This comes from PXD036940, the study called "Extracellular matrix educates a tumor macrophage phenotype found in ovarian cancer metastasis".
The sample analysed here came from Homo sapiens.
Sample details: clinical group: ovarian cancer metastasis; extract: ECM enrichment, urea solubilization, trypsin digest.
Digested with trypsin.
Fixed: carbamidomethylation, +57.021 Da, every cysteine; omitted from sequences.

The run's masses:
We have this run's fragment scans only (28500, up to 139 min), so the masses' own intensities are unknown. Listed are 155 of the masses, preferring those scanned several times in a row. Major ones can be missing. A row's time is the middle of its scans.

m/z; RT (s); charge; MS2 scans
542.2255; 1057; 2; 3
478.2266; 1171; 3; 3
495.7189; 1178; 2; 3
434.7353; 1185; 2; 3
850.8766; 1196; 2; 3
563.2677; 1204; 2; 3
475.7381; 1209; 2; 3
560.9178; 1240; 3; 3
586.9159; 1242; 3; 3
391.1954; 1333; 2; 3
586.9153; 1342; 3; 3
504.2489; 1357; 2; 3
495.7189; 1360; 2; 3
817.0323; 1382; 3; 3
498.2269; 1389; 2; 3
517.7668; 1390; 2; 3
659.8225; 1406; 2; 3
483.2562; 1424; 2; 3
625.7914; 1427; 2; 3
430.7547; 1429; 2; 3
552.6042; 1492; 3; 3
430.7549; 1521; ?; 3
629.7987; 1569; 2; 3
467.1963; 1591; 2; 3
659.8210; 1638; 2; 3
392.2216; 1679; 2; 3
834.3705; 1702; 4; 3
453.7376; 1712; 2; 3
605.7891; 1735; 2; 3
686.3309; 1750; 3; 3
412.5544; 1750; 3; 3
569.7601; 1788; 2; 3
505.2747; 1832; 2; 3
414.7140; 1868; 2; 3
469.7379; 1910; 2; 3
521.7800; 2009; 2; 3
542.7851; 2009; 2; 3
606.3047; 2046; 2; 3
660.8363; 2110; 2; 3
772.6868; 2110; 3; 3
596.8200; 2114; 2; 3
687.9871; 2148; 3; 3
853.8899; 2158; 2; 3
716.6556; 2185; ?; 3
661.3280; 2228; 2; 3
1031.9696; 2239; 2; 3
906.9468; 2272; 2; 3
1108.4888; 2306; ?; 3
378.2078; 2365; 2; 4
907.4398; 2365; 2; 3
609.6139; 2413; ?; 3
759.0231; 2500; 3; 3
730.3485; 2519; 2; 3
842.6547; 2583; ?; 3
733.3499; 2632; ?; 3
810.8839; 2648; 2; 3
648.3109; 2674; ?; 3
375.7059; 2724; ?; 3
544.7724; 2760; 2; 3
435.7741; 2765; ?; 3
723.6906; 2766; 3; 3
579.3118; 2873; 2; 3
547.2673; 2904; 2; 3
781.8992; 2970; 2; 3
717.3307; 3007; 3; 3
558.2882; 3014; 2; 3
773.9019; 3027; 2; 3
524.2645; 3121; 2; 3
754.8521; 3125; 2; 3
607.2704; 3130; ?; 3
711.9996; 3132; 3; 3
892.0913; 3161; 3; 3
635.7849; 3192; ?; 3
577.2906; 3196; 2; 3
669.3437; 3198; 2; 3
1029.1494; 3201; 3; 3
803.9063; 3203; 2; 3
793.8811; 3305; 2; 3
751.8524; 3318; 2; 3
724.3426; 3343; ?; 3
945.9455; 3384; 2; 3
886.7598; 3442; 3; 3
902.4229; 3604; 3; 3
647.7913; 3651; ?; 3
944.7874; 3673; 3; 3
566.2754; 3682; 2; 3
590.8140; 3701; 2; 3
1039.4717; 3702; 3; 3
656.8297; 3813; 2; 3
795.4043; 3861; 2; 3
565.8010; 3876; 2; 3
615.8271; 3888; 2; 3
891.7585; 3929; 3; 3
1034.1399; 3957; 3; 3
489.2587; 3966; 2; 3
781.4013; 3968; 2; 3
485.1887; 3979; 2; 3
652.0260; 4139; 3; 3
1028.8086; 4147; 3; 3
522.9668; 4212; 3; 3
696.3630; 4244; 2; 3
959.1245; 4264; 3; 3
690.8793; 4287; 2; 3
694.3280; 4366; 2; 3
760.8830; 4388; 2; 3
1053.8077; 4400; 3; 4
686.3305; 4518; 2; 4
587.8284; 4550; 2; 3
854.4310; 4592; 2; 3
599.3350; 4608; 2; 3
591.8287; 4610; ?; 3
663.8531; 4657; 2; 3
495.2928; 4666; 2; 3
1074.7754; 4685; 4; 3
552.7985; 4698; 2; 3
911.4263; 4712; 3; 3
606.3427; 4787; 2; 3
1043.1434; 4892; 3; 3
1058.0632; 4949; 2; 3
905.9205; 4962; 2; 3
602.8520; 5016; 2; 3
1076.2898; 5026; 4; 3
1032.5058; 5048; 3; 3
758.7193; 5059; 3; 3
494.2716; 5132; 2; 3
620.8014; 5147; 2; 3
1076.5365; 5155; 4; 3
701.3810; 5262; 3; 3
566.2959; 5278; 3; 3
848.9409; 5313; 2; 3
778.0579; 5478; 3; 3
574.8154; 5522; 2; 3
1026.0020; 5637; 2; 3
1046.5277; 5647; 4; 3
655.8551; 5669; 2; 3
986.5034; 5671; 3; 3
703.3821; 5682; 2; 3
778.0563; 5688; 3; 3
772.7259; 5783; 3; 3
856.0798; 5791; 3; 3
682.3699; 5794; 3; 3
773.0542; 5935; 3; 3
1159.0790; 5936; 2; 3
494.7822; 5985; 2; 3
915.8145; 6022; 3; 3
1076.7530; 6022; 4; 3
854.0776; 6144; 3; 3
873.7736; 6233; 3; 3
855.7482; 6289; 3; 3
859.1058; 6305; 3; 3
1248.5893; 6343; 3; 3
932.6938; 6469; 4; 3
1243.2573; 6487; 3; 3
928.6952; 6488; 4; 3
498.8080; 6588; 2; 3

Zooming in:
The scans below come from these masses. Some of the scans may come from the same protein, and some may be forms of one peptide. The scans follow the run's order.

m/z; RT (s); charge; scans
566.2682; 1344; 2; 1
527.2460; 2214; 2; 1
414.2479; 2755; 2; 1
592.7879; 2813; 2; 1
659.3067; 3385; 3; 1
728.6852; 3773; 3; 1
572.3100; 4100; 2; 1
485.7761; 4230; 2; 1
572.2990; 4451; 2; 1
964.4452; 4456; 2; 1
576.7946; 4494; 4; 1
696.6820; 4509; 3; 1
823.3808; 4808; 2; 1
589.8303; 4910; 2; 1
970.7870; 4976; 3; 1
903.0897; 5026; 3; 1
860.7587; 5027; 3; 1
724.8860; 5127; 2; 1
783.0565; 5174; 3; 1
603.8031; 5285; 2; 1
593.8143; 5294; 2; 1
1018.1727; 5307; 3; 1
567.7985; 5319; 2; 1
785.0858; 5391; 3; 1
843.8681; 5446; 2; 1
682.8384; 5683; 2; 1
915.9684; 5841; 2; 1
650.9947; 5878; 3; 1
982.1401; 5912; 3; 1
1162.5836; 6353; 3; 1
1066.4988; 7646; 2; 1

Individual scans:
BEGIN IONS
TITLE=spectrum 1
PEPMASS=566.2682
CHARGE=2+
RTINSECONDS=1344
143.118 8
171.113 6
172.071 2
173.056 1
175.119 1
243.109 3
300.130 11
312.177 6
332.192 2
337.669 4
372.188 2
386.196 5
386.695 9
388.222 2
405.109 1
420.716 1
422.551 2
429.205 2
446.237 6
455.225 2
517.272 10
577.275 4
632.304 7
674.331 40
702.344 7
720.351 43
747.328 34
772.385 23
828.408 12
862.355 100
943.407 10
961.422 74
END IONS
Suggested sequence: AVVDDDANNAK (confidence 0.99)
Assignments:
- 143.118: a2+
- 171.113: b2+
- 300.130: int(ANN)
- 332.192: y3+
- 429.205: y4-NH3+
- 446.237: y4+
- 517.272: y5+
- 632.304: y6+
- 747.328: y7+
- 862.355: y8+
- 943.407: y9-H2O+
- 961.422: y9+

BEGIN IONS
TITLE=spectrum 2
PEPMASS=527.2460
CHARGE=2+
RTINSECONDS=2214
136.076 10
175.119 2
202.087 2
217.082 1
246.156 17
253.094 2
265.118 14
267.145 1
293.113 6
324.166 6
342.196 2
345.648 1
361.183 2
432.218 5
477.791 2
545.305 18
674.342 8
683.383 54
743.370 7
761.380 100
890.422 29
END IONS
Suggested sequence: YESELADAR (confidence 0.99)
Assignments:
- 136.076: imm Y
- 175.119: y1+
- 217.082: int(ES)
- 246.156: y2+
- 265.118: a2+
- 293.113: b2+
- 361.183: y3+
- 432.218: y4+
- 545.305: y5+
- 674.342: y6+
- 743.370: y7-H2O+
- 761.380: y7+
- 890.422: y8+

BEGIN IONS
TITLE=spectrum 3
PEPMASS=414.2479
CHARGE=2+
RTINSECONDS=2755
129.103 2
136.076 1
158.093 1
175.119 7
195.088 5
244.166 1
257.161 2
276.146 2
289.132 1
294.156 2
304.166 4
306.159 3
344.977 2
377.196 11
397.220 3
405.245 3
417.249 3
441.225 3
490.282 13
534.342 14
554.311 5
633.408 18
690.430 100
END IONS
Suggested sequence: HGVFLVR (confidence 0.99)
Assignments:
- 158.093: y1-NH3+
- 175.119: y1+
- 195.088: b2+
- 257.161: y2-NH3+
- 276.146: b3-H2O+
- 294.156: b3+
- 304.166: int(GVF)
- 405.245: prec-H2O++
- 417.249: int(GVFL)
- 441.225: b4+
- 534.342: y4+
- 554.311: b5+
- 633.408: y5+
- 690.430: y6+

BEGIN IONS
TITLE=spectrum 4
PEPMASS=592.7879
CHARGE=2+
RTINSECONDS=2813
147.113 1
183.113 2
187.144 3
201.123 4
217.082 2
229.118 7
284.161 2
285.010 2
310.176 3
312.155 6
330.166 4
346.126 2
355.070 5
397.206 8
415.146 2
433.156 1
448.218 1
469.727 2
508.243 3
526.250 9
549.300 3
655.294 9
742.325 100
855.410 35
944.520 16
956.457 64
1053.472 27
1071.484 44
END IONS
Suggested sequence: LDTLSEESYK (confidence 0.99)
Assignments:
- 147.113: y1+
- 201.123: a2+
- 217.082: int(DT)
- 229.118: b2+
- 310.176: y2+
- 312.155: b3-H2O+
- 330.166: b3+
- 346.126: int(SEE)
- 397.206: y3+
- 433.156: int(SEES)
- 469.727: y8-H2O++
- 508.243: y4-H2O+
- 526.250: y4+
- 655.294: y5+
- 742.325: y6+
- 855.410: y7+
- 956.457: y8+
- 1053.472: y9-H2O+
- 1071.484: y9+

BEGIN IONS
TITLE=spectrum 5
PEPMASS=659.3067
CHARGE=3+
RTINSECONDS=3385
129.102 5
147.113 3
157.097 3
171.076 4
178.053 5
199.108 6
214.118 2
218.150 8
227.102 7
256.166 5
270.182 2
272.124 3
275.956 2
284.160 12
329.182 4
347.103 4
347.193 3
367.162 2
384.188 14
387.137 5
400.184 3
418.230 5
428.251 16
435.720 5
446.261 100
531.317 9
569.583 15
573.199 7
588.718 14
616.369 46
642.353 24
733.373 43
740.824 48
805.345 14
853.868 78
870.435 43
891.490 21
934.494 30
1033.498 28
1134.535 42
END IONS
Suggested sequence: GVIPECGETYHSDLAEAK (confidence 0.99)
Assignments:
- 129.102: a2+
- 147.113: y1+
- 157.097: b2+
- 199.108: int(PE-CO)
- 218.150: y2+
- 227.102: int(PE)
- 270.182: b3+
- 272.124: int(AEA)
- 329.182: y3-H2O+
- 347.103: int(ECG)
- 347.193: y3+
- 387.137: int(PEC)
- 418.230: y4+
- 435.720: y8++
- 531.317: y5+
- 569.583: y15+++
- 573.199: int(PECGE)
- 733.373: y7+
- 740.824: y13++
- 805.345: y14++
- 853.868: y15++
- 870.435: y8+
- 1033.498: y9+
- 1134.535: y10+

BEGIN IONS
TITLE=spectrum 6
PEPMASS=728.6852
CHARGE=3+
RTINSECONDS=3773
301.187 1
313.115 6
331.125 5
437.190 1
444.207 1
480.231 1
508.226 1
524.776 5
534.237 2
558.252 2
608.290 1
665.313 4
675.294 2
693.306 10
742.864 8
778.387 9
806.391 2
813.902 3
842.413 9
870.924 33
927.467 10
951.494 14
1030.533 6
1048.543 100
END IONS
Suggested sequence: (+43.01)-GTELGGAAGQGGHPPGYTSLASR (confidence 0.35)
Assignments:
- 313.115: b3-H2O+
- 331.125: b3+
- 444.207: b4+
- 524.776: y10++
- 558.252: b6+
- 742.864: y15++
- 778.387: y16++
- 813.902: y17++
- 842.413: y18++
- 870.924: y19++
- 927.467: y20++
- 951.494: y9+
- 1030.533: y10-H2O+
- 1048.543: y10+

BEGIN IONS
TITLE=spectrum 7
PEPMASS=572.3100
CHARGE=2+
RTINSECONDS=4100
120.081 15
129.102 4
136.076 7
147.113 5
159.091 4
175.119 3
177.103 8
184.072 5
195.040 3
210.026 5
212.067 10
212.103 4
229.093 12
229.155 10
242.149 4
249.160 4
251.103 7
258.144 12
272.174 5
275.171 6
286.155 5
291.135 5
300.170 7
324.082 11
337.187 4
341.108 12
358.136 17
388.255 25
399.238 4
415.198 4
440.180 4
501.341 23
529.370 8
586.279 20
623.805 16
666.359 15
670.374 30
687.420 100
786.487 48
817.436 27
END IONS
Suggested sequence: NNEVWLIQK (confidence 0.99)
Assignments:
- 129.102: y1-H2O+
- 147.113: y1+
- 159.091: imm W
- 212.067: b2-NH3+
- 229.093: b2+
- 242.149: int(IQ)
- 258.144: y2-NH3+
- 272.174: int(WL-CO)
- 275.171: y2+
- 286.155: int(VW)
- 300.170: int(WL)
- 341.108: b3-NH3+
- 358.136: b3+
- 388.255: y3+
- 399.238: int(VWL)
- 415.198: int(EVW)
- 440.180: b4-NH3+
- 501.341: y4+
- 687.420: y5+
- 786.487: y6+

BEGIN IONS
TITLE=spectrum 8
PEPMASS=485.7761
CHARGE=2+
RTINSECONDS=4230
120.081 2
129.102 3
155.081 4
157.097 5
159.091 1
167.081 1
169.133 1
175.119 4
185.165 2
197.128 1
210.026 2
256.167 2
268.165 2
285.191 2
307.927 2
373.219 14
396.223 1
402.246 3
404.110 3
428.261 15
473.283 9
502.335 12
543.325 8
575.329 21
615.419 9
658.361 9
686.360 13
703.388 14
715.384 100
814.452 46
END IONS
Suggested sequence: (+43.01)-LVGGQAGLGR (confidence 0.85)
Assignments:
- 129.102: a1+
- 157.097: b1+
- 175.119: y1+
- 256.167: b2+
- 285.191: a3+
- 402.246: y4+
- 473.283: y5+
- 658.361: y7+
- 715.384: y8+
- 814.452: y9+

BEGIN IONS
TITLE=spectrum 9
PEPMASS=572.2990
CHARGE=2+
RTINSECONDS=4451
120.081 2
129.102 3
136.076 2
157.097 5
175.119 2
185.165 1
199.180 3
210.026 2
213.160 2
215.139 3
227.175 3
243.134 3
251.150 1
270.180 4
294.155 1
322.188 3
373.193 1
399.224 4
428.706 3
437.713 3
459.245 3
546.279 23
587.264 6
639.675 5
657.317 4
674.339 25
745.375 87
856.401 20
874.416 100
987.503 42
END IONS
Suggested sequence: (+43.01)-LLEAQSHFR (confidence 0.85)
Assignments:
- 120.081: imm F
- 129.102: a1+
- 157.097: b1+
- 175.119: y1+
- 215.139: int(LE-CO)
- 243.134: int(LE)
- 270.180: b2+
- 322.188: y2+
- 373.193: y6++
- 399.224: b3+
- 428.706: y7-H2O++
- 437.713: y7++
- 459.245: y3+
- 546.279: y4+
- 657.317: y5-NH3+
- 674.339: y5+
- 745.375: y6+
- 856.401: y7-H2O+
- 874.416: y7+
- 987.503: y8+

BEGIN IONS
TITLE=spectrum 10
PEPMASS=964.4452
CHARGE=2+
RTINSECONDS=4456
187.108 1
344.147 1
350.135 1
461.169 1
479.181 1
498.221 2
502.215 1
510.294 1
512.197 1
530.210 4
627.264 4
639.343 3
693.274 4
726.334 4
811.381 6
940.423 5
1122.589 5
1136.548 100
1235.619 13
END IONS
Suggested sequence: DVEGEYVPVEGDEVTYK (confidence 0.99)
Assignments:
- 187.108: a2+
- 344.147: b3+
- 350.135: int(GEY)
- 479.181: int(EGEY)
- 498.221: int(PVEGD)
- 502.215: a5+
- 510.294: y4+
- 512.197: b5-H2O+
- 530.210: b5+
- 627.264: int(PVEGDE)
- 693.274: b6+
- 811.381: y7+
- 940.423: y8+
- 1136.548: y10+
- 1235.619: y11+

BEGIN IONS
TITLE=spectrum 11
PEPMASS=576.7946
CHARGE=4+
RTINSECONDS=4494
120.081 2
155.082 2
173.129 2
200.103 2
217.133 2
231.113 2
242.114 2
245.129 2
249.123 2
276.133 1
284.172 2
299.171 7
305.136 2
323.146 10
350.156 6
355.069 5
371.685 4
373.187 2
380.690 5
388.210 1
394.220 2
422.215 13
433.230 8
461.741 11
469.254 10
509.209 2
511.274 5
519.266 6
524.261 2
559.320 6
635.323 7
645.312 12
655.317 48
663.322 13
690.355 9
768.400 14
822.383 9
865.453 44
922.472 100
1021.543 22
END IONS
Suggested sequence: GQHVPGSPFQFTVGPLGEGGAHK (confidence 0.99)
Assignments:
- 120.081: imm F
- 155.082: int(PG)
- 200.103: y6+++
- 217.133: int(PF-CO)
- 231.113: int(FT-H2O)
- 242.114: int(PGS)
- 245.129: int(PF)
- 249.123: int(FT)
- 276.133: int(FQ)
- 284.172: y2+
- 305.136: b3-H2O+
- 323.146: b3+
- 371.685: b8-H2O++
- 373.187: int(PFQ)
- 380.690: b8++
- 394.220: y4-H2O+
- 422.215: b4+
- 433.230: y9++
- 461.741: y10++
- 469.254: y5+
- 511.274: y11++
- 519.266: b5+
- 635.323: a7+
- 645.312: b7-H2O+
- 655.317: y7+
- 663.322: b7+
- 690.355: y14-H2O++
- 768.400: y8+
- 865.453: y9+
- 922.472: y10+
- 1021.543: y11+

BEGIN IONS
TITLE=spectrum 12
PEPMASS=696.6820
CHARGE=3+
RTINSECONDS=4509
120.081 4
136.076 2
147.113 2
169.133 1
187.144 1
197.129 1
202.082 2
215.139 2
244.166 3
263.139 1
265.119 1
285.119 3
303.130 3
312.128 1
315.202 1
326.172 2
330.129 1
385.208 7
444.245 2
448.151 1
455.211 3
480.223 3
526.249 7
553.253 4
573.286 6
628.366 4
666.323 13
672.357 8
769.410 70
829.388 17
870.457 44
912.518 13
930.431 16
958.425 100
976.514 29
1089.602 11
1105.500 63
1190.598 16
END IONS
Suggested sequence: GPRPEEYEFLTPVEEAPK (confidence 0.99)
Assignments:
- 120.081: imm F
- 136.076: imm Y
- 147.113: y1+
- 169.133: int(PV-CO)
- 187.144: int(LT-CO)
- 197.129: int(PV)
- 215.139: int(LT)
- 244.166: y2+
- 315.202: y3+
- 326.172: int(PVE)
- 330.129: int(EEA)
- 385.208: y7++
- 444.245: y4+
- 455.211: int(PVEE)
- 526.249: int(PVEEA)
- 553.253: b9++
- 573.286: y5+
- 666.323: b6+
- 672.357: y6+
- 769.410: y7+
- 829.388: b7+
- 870.457: y8+
- 930.431: a8+
- 958.425: b8+
- 1105.500: b9+

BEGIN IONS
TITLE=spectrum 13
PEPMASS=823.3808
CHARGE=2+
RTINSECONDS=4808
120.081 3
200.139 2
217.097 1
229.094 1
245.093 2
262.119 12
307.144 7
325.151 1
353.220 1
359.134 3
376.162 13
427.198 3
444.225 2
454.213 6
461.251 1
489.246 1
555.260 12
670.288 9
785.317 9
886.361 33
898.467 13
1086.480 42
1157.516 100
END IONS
Suggested sequence: FNNIASITDDTFCK (confidence 0.99)
Assignments:
- 120.081: imm F
- 229.094: int(NN)
- 245.093: b2-NH3+
- 262.119: b2+
- 307.144: y2+
- 359.134: b3-NH3+
- 376.162: b3+
- 454.213: y3+
- 461.251: a4+
- 489.246: b4+
- 555.260: y4+
- 670.288: y5+
- 785.317: y6+
- 886.361: y7+
- 1086.480: y9+
- 1157.516: y10+

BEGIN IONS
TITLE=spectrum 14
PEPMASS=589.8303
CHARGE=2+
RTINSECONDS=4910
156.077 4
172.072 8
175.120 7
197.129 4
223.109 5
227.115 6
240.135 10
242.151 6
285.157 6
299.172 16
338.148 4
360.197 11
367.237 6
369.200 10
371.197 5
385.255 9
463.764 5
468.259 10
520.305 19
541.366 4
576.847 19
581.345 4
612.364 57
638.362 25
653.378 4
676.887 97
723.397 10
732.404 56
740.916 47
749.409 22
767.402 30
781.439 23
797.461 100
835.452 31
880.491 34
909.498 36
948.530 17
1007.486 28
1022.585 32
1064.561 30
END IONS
Suggested sequence: LGQLEGLLQAH (confidence 0.99)
Assignments:
- 156.077: y1+
- 227.115: y2+
- 299.172: b3+
- 338.148: y3-NH3+
- 468.259: y4+
- 581.345: y5+
- 638.362: y6+
- 767.402: y7+
- 880.491: y8+

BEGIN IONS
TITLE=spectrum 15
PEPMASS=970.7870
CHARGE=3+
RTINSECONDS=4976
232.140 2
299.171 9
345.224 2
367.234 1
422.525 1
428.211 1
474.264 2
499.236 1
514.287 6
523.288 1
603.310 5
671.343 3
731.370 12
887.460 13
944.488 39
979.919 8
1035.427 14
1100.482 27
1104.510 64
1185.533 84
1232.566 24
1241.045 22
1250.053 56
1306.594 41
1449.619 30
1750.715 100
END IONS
Suggested sequence: LGQLEGLLQAHGDEGCGACGGVQEELGR (confidence 0.99)
Assignments:
- 232.140: y2+
- 299.171: b3+
- 345.224: y3+
- 428.211: int(GQLE)
- 474.264: y4+
- 523.288: b5-H2O+
- 603.310: y5+
- 731.370: y6+
- 887.460: y8+
- 944.488: y9+
- 979.919: y19++
- 1035.427: y20-NH3++
- 1100.482: y21++
- 1104.510: y10+
- 1185.533: y23++
- 1232.566: y12+
- 1241.045: y24-H2O++
- 1250.053: y24++
- 1306.594: y25++
- 1449.619: y14+
- 1750.715: y17+

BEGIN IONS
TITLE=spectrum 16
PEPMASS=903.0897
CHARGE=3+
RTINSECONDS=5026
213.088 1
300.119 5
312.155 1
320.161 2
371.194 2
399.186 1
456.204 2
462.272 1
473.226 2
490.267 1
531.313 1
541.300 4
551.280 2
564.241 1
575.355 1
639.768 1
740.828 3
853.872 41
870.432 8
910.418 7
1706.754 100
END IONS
Against scan 5, this peptide measures about 731.35 Da heavier. Shared peaks include that scan's y5+, y8+, y13++ and y15++.
Suggested sequence: SPDVGLYGVIPECGETYHSDLAEAK (confidence 0.90)
Assignments:
- 213.088: int(PD)
- 300.119: b3+
- 312.155: int(PDV)
- 320.161: int(YGV)
- 371.194: a4+
- 399.186: b4+
- 456.204: b5+
- 531.313: y5+
- 551.280: b6-H2O+
- 740.828: y13++
- 853.872: y15++
- 870.432: y8+
- 910.418: y16++
- 1706.754: y15+

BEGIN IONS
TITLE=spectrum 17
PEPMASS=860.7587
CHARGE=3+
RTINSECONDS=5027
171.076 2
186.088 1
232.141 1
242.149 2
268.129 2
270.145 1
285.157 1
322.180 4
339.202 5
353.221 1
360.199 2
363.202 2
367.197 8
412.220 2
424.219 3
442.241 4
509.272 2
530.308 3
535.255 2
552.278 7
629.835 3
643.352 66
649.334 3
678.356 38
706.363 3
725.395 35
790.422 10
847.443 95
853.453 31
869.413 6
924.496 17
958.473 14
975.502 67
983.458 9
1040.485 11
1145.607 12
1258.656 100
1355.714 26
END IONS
Suggested sequence: GQP(+15.99)GPVGPQGYNGPP(+15.99)GLQGFP(+15.99)GLQGR (confidence 0.65)
Assignments:
- 171.076: int(P(+15.99)G)
- 186.088: b2+
- 232.141: y2+
- 242.149: int(LQ)
- 268.129: int(P(+15.99)GP)
- 322.180: y6++
- 360.199: y3+
- 367.197: int(P(+15.99)GPV)
- 412.220: int(P(+15.99)GLQ)
- 424.219: int(P(+15.99)GPVG)
- 509.272: int(PP(+15.99)GLQ)
- 530.308: y5+
- 535.255: b6-NH3+
- 552.278: b6+
- 629.835: y12++
- 643.352: y6+
- 678.356: y13++
- 790.422: y7+
- 847.443: y8+
- 958.473: y9-NH3+
- 975.502: y9+
- 1145.607: y11+
- 1258.656: y12+
- 1355.714: y13+

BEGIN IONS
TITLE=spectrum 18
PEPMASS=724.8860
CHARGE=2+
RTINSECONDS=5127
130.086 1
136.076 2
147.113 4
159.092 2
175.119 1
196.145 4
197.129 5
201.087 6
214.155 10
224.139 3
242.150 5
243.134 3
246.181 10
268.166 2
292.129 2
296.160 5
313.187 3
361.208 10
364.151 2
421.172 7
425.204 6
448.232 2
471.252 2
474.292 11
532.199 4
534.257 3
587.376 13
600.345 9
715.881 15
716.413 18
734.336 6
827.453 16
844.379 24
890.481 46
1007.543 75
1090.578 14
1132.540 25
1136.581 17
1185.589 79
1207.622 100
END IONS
Suggested sequence: QLAEYQELLDVK (confidence 0.99)
Assignments:
- 130.086: y1-NH3+
- 136.076: imm Y
- 147.113: y1+
- 201.087: int(AE)
- 214.155: a2+
- 224.139: b2-H2O+
- 242.150: b2+
- 243.134: int(EL)
- 246.181: y2+
- 292.129: int(YQ)
- 296.160: b3-NH3+
- 313.187: b3+
- 361.208: y3+
- 364.151: int(AEY)
- 421.172: int(EYQ)
- 425.204: b4-NH3+
- 474.292: y4+
- 534.257: int(YQEL)
- 587.376: y5+
- 715.881: prec-H2O++
- 716.413: y6+
- 827.453: y7-NH3+
- 844.379: b7-H2O+
- 1007.543: y8+
- 1136.581: y9+
- 1185.589: b10-H2O+
- 1207.622: y10+

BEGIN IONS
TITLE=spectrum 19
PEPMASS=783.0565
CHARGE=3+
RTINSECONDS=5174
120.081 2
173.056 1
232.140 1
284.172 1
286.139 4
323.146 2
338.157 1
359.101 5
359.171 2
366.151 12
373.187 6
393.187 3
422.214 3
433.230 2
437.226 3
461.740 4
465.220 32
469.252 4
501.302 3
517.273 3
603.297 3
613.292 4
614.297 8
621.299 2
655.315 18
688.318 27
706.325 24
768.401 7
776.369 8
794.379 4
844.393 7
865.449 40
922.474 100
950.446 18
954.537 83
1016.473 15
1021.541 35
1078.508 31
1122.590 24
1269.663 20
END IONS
Relative to scan 11, the neutral mass is about 43.00 Da heavier. The peaks in common include that scan's y5+, y7+, y8+, y9+, y9++, y10+, y10++ and y11+. Shifted by that mass: that scan's b3+ to 366.151, b4+ to 465.220, b7+ to 706.325.
Suggested sequence: (+43.01)-GQHVPGSPFQFTVGPLGEGGAHK (confidence 0.85)
Assignments:
- 120.081: imm F
- 284.172: y2+
- 323.146: int(GGAH)
- 338.157: a3+
- 366.151: b3+
- 373.187: int(PFQ)
- 393.187: b8-H2O++
- 433.230: y9++
- 437.226: a4+
- 461.740: y10++
- 465.220: b4+
- 469.252: y5+
- 613.292: b11++
- 614.297: int(PGSPFQ)
- 621.299: int(PFQFT)
- 655.315: y7+
- 688.318: b7-H2O+
- 706.325: b7+
- 768.401: y8+
- 865.449: y9+
- 922.474: y10+
- 950.446: b9+
- 1021.541: y11+
- 1078.508: b10+
- 1122.590: y12+
- 1269.663: y13+

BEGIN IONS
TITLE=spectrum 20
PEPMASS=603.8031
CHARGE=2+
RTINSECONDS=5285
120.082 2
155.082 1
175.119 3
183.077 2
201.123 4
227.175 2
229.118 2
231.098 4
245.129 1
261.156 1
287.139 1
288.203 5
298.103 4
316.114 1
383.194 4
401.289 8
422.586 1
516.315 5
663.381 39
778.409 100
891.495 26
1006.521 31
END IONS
Suggested sequence: EADIDFDIIR (confidence 0.99)
Assignments:
- 120.082: imm F
- 175.119: y1+
- 183.077: b2-H2O+
- 201.123: int(DI-CO)
- 227.175: int(II)
- 229.118: int(DI)
- 288.203: y2+
- 298.103: b3-H2O+
- 316.114: b3+
- 401.289: y3+
- 516.315: y4+
- 663.381: y5+
- 778.409: y6+
- 891.495: y7+
- 1006.521: y8+

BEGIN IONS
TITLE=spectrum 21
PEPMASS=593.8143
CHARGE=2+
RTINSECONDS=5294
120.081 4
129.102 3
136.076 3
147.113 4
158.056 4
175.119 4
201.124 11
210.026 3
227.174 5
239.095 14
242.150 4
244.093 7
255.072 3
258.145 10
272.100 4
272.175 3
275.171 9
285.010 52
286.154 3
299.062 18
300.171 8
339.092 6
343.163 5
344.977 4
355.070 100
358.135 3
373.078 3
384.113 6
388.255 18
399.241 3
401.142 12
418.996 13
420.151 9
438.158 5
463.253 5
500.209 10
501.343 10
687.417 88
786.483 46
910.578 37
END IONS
Compared with scan 7, the neutral mass is about 43.01 Da heavier. The peaks in common include scan 7's y1+, y2+, y3+, y4+, y5+ and y6+. Shifted by that mass: that scan's b2+ to 272.100, b3+ to 401.142.
Suggested sequence: (+43.01)-NNEVWLIQK (confidence 0.90)
Assignments:
- 129.102: y1-H2O+
- 147.113: y1+
- 158.056: b1+
- 227.174: int(LI)
- 242.150: int(IQ)
- 244.093: int(NE)
- 255.072: b2-NH3+
- 258.145: y2-NH3+
- 272.100: b2+
- 272.175: int(WL-CO)
- 275.171: y2+
- 286.154: int(VW)
- 300.171: int(WL)
- 343.163: int(NEV)
- 384.113: b3-NH3+
- 388.255: y3+
- 399.241: int(VWL)
- 401.142: b3+
- 500.209: b4+
- 501.343: y4+
- 687.417: y5+
- 786.483: y6+

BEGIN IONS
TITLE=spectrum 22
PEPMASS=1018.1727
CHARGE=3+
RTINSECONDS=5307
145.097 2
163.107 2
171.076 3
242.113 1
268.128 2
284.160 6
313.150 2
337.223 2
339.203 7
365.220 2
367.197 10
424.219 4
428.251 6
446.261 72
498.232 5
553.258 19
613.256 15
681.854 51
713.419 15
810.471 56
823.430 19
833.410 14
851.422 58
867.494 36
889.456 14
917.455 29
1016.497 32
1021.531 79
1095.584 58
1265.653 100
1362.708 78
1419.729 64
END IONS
Suggested sequence: GIP(+15.99)GPVGEQGLP(+15.99)GAAGQDGPP(+15.99)GPMGPP(+15.99)GLP(+15.99)GLK (confidence 0.35)
Assignments:
- 171.076: int(P(+15.99)G)
- 242.113: int(P(+15.99)GA)
- 268.128: int(P(+15.99)GP)
- 284.160: b3+
- 313.150: int(P(+15.99)GAA)
- 367.197: int(P(+15.99)GPV)
- 424.219: int(P(+15.99)GPVG)
- 498.232: int(P(+15.99)GAAGQ)
- 553.258: int(P(+15.99)GPVGE)
- 681.854: y14++
- 713.419: y7+
- 810.471: y8+
- 823.430: a9+
- 833.410: b9-H2O+
- 851.422: b9+
- 867.494: y9+
- 1016.497: y22++
- 1021.531: b11+
- 1095.584: y11+
- 1265.653: y13+
- 1362.708: y14+
- 1419.729: y15+

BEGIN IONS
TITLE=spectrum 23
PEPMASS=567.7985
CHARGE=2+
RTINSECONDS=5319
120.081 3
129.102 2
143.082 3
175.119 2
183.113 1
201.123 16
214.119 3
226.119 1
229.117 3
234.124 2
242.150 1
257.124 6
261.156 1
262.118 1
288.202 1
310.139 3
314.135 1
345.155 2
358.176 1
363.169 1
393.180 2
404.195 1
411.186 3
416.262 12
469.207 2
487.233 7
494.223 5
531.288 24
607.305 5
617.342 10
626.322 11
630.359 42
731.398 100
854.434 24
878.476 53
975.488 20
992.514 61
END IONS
Suggested sequence: (+43.01)-VNFTVDQIR (confidence 0.85)
Assignments:
- 120.081: imm F
- 143.082: b1+
- 175.119: y1+
- 183.113: int(TV-H2O)
- 201.123: int(TV)
- 234.124: int(NF-CO)
- 242.150: int(QI)
- 257.124: b2+
- 262.118: int(NF)
- 288.202: y2+
- 345.155: int(NFT-H2O)
- 363.169: int(NFT)
- 404.195: b3+
- 416.262: y3+
- 487.233: b4-H2O+
- 531.288: y4+
- 630.359: y5+
- 731.398: y6+
- 878.476: y7+
- 975.488: y8-NH3+
- 992.514: y8+

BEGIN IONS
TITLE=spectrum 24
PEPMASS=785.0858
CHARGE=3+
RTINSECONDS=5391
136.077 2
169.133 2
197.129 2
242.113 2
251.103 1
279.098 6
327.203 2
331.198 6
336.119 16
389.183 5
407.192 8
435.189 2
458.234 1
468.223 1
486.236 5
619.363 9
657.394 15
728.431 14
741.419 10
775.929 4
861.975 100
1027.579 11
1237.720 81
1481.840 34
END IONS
Suggested sequence: YDGVPVPGSPFPLEAVAPTKPSK (confidence 0.90)
Assignments:
- 136.077: imm Y
- 169.133: int(VP-CO)
- 197.129: int(VP)
- 242.113: int(PGS)
- 251.103: a2+
- 279.098: b2+
- 327.203: int(PTK)
- 331.198: y3+
- 336.119: b3+
- 389.183: int(GSPF)
- 407.192: a4+
- 435.189: b4+
- 486.236: int(PGSPF)
- 619.363: y12++
- 657.394: y6+
- 728.431: y7+
- 741.419: y14++
- 775.929: y15-H2O++
- 861.975: y17++
- 1027.579: y10+
- 1237.720: y12+
- 1481.840: y14+

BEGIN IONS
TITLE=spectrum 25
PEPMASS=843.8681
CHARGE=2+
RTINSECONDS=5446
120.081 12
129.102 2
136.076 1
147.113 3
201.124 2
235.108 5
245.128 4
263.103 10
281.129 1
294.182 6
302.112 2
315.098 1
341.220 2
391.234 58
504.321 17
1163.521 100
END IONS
Suggested sequence: FDFNGNDEEDLPFK (confidence 0.90)
Assignments:
- 120.081: imm F
- 129.102: y1-H2O+
- 147.113: y1+
- 235.108: a2+
- 245.128: int(PF)
- 263.103: b2+
- 294.182: y2+
- 391.234: y3+
- 504.321: y4+
- 1163.521: y10+

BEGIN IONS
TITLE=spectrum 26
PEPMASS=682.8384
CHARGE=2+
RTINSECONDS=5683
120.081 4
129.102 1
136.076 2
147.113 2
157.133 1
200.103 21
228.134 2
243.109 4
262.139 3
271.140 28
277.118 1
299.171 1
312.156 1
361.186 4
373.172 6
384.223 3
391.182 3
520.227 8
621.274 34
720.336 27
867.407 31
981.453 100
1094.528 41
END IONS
Suggested sequence: (+43.01)-GVAINFVTEEDK (confidence 0.85)
Assignments:
- 120.081: imm F
- 129.102: y1-H2O+
- 147.113: y1+
- 200.103: b2+
- 228.134: int(IN)
- 262.139: y2+
- 271.140: b3+
- 299.171: int(AIN)
- 361.186: int(NFV)
- 373.172: y3-H2O+
- 384.223: b4+
- 391.182: y3+
- 520.227: y4+
- 621.274: y5+
- 720.336: y6+
- 867.407: y7+
- 981.453: y8+
- 1094.528: y9+

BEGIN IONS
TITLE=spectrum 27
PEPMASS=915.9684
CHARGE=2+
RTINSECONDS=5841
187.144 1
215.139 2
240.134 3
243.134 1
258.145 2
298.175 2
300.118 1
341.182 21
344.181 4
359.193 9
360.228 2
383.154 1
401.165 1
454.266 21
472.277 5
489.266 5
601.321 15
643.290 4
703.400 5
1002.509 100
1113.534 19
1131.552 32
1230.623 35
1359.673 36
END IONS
Suggested sequence: (+43.01)-TITLEVEPSDTIENVK (confidence 0.90)
Assignments:
- 187.144: int(IT-CO)
- 215.139: int(IT)
- 240.134: b2-H2O+
- 243.134: int(LE)
- 258.145: b2+
- 300.118: int(PSD)
- 341.182: b3-H2O+
- 344.181: int(TLE)
- 359.193: b3+
- 360.228: y3+
- 401.165: int(PSDT)
- 454.266: b4-H2O+
- 472.277: b4+
- 489.266: y4+
- 601.321: b5+
- 643.290: int(PSDTIE)
- 703.400: y6+
- 1002.509: y9+
- 1113.534: y10-H2O+
- 1131.552: y10+
- 1230.623: y11+
- 1359.673: y12+

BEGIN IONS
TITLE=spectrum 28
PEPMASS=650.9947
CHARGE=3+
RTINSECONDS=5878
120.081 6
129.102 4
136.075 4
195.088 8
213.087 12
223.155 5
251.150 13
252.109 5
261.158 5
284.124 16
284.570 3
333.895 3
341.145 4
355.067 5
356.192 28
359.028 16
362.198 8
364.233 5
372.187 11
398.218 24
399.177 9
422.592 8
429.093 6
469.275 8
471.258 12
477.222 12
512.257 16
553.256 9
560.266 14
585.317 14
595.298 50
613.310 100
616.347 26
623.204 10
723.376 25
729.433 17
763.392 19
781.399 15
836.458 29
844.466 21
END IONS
Suggested sequence: GHGFITPADGGPDIFLHIS (confidence 0.99)
Assignments:
- 120.081: imm F
- 195.088: b2+
- 213.087: int(PD)
- 223.155: int(LH-CO)
- 251.150: int(LH)
- 252.109: b3+
- 261.158: int(FI)
- 284.124: int(PAD)
- 341.145: int(PADG)
- 356.192: y3+
- 364.233: int(LHI)
- 398.218: int(FLH)
- 399.177: b4+
- 469.275: y4+
- 471.258: y8++
- 477.222: b10++
- 512.257: b5+
- 585.317: a6+
- 595.298: b6-H2O+
- 613.310: b6+
- 616.347: y5+
- 729.433: y6+
- 763.392: b8-H2O+
- 781.399: b8+

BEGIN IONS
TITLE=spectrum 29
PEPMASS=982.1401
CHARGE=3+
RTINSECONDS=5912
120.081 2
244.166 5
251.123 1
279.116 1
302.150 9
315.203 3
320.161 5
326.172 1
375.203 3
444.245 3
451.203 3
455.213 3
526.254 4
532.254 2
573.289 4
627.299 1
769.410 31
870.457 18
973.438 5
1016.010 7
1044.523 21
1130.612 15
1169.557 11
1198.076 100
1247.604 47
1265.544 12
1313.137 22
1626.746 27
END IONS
Relative to scan 12, the neutral mass is about 856.37 Da heavier. The peaks in common include that scan's y2+, y3+, y4+, y5+, y7+ and y8+.
Suggested sequence: ATFMVGSYGPRPEEYEFLTPVEEAPK (confidence 0.99)
Assignments:
- 120.081: imm F
- 244.166: y2+
- 251.123: int(FM-CO)
- 279.116: int(FM)
- 302.150: b3-H2O+
- 315.203: y3+
- 320.161: b3+
- 326.172: int(PVE)
- 444.245: y4+
- 451.203: b4+
- 455.213: int(PVEE)
- 526.254: int(PVEEA)
- 532.254: b5-H2O+
- 573.289: y5+
- 769.410: y7+
- 870.457: y8+
- 1016.010: y17++
- 1044.523: y18++
- 1130.612: y10+
- 1169.557: y20++
- 1198.076: y21++
- 1247.604: y22++
- 1313.137: y23++

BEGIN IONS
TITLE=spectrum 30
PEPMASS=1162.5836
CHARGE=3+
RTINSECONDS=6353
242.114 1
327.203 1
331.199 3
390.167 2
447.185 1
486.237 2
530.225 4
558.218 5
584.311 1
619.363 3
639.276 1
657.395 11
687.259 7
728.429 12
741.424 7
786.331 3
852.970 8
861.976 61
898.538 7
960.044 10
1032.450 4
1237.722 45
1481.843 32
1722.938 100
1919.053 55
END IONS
Against scan 24, this peptide measures about 1132.49 Da heavier. Recurring here: scan 24's y3+, y6+, y7+, y12+, y12++, y14+, y14++ and y17++.
Suggested sequence: EEGPYEVEVTYDGVPVPGSPFPLEAVAPTKPSK (confidence 0.90)
Assignments:
- 242.114: int(PGS)
- 327.203: int(PTK)
- 331.199: y3+
- 390.167: int(PYE)
- 447.185: int(EGPY)
- 486.237: int(PGSPF)
- 558.218: b5-H2O+
- 584.311: int(PFPLE)
- 619.363: y12++
- 657.395: y6+
- 687.259: b6-H2O+
- 728.429: y7+
- 741.424: y14++
- 786.331: b7-H2O+
- 852.970: y17-H2O++
- 861.976: y17++
- 898.538: y9+
- 960.044: y19++
- 1032.450: b9+
- 1237.722: y12+
- 1481.843: y14+
- 1722.938: y17+
- 1919.053: y19+

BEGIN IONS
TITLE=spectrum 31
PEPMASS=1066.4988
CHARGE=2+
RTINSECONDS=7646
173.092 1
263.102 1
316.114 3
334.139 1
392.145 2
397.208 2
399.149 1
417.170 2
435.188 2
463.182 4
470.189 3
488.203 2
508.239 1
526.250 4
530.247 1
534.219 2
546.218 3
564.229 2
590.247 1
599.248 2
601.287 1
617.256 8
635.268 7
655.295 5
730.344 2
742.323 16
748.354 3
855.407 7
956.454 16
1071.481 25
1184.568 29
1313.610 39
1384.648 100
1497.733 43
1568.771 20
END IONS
Compared with scan 4, the neutral mass is about 947.42 Da heavier. Shared peaks include scan 4's y3+, y4+, y5+, y6+, y7+, y8+ and y9+.
Suggested sequence: TAFDEAIAELDTLSEESYK (confidence 0.99)
Assignments:
- 173.092: b2+
- 263.102: int(FD)
- 316.114: int(DEA)
- 334.139: int(AFD)
- 392.145: int(FDE)
- 397.208: y3+
- 435.188: b4+
- 463.182: int(AFDE)
- 508.239: y4-H2O+
- 526.250: y4+
- 546.218: b5-H2O+
- 564.229: b5+
- 617.256: b6-H2O+
- 635.268: b6+
- 655.295: y5+
- 730.344: b7-H2O+
- 742.323: y6+
- 748.354: b7+
- 855.407: y7+
- 956.454: y8+
- 1071.481: y9+
- 1184.568: y10+
- 1313.610: y11+
- 1384.648: y12+
- 1497.733: y13+
- 1568.771: y14+

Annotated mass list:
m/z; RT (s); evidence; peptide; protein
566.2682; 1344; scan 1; AVVDDDANNAK; CD81
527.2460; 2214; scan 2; YESELADAR; LMNB2
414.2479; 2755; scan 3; HGVFLVR; CRK (or a close relative)
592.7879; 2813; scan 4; LDTLSEESYK; YWHAZ (or a close relative)
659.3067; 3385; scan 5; GVIPECGETYHSDLAEAK; IQGAP1
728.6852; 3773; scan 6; (+43.01)-GTELGGAAGQGGHPPGYTSLASR (only a guess); EMILIN1, if the peptide is right
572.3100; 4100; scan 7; NNEVWLIQK; HEBP2
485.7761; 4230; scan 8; (+43.01)-LVGGQAGLGR; EMILIN1
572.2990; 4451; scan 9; (+43.01)-LLEAQSHFR; SPTAN1
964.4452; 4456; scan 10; DVEGEYVPVEGDEVTYK; CARHSP1
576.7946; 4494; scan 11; GQHVPGSPFQFTVGPLGEGGAHK; FLNA (or a close relative)
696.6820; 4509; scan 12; GPRPEEYEFLTPVEEAPK; ARHGDIB
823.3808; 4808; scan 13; FNNIASITDDTFCK; OGN
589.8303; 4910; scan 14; LGQLEGLLQAH; EMILIN1
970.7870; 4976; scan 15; LGQLEGLLQAHGDEGCGACGGVQEELGR; EMILIN1
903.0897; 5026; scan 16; SPDVGLYGVIPECGETYHSDLAEAK; IQGAP1
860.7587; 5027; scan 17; GQP(+15.99)GPVGPQGYNGPP(+15.99)GLQGFP(+15.99)GLQGR (uncertain); COL4A2, if the peptide is right
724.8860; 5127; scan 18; QLAEYQELLDVK; LMNB2
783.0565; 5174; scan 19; (+43.01)-GQHVPGSPFQFTVGPLGEGGAHK; FLNA (or a close relative)
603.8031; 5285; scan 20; EADIDFDIIR; FLNA
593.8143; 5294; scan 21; (+43.01)-NNEVWLIQK; HEBP2
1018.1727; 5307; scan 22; GIP(+15.99)GPVGEQGLP(+15.99)GAAGQDGPP(+15.99)GPMGPP(+15.99)GLP(+15.99)GLK (only a guess); COL11A1, if the peptide is right
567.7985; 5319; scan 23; (+43.01)-VNFTVDQIR; EEF2
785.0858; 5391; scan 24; YDGVPVPGSPFPLEAVAPTKPSK; FLNA
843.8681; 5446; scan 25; FDFNGNDEEDLPFK; CRK
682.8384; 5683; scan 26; (+43.01)-GVAINFVTEEDK; EIF4A2
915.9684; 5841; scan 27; (+43.01)-TITLEVEPSDTIENVK; UBA52 (or a close relative)
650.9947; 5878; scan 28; GHGFITPADGGPDIFLHIS; CARHSP1
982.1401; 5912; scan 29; ATFMVGSYGPRPEEYEFLTPVEEAPK; ARHGDIB
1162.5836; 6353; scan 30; EEGPYEVEVTYDGVPVPGSPFPLEAVAPTKPSK; FLNA
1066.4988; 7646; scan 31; TAFDEAIAELDTLSEESYK; YWHAZ

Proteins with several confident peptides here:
- Scans 2 and 18: 2 peptides of Lamin-B2 (LMNB2, Q03252). These scans cover residues 96-104 and 370-381 of its 620 residues.
- Scans 3 and 25: 2 peptides of Adapter molecule crk (CRK, P46108). These scans cover residues 32-38 and 141-154 of its 304 residues. 1 of the peptides could also come from a close relative.
- Scans 4 and 31: 2 peptides of 14-3-3 protein zeta/delta (YWHAZ, P63104). These scans cover residues 194-212 of its 245 residues. 1 of the peptides could also come from a close relative.
- Scans 5 and 16: 2 peptides of Ras GTPase-activating-like protein IQGAP1 (IQGAP1, P46940). These scans cover residues 648-672 of its 1657 residues.
- Scans 8, 14 and 15: 3 peptides of EMILIN-1 (EMILIN1, Q9Y6C2). These scans cover residues 567-594 and 779-788 of its 1016 residues. Scan 6 may belong here too.
- Scans 10 and 28: 2 peptides of Calcium-regulated heat-stable protein 1 (CARHSP1, Q9Y2V2). These scans cover residues 75-110 of its 147 residues.
- Scans 11, 19, 20, 24 and 30: 4 peptides of Filamin-A (FLNA, P21333). These scans cover residues 819-828, 1037-1069 and 2218-2240 of its 2647 residues. 1 of the peptides could also come from a close relative.
- Scans 12 and 29: 2 peptides of Rho GDP-dissociation inhibitor 2 (ARHGDIB, P52566). These scans cover residues 139-164 of its 201 residues.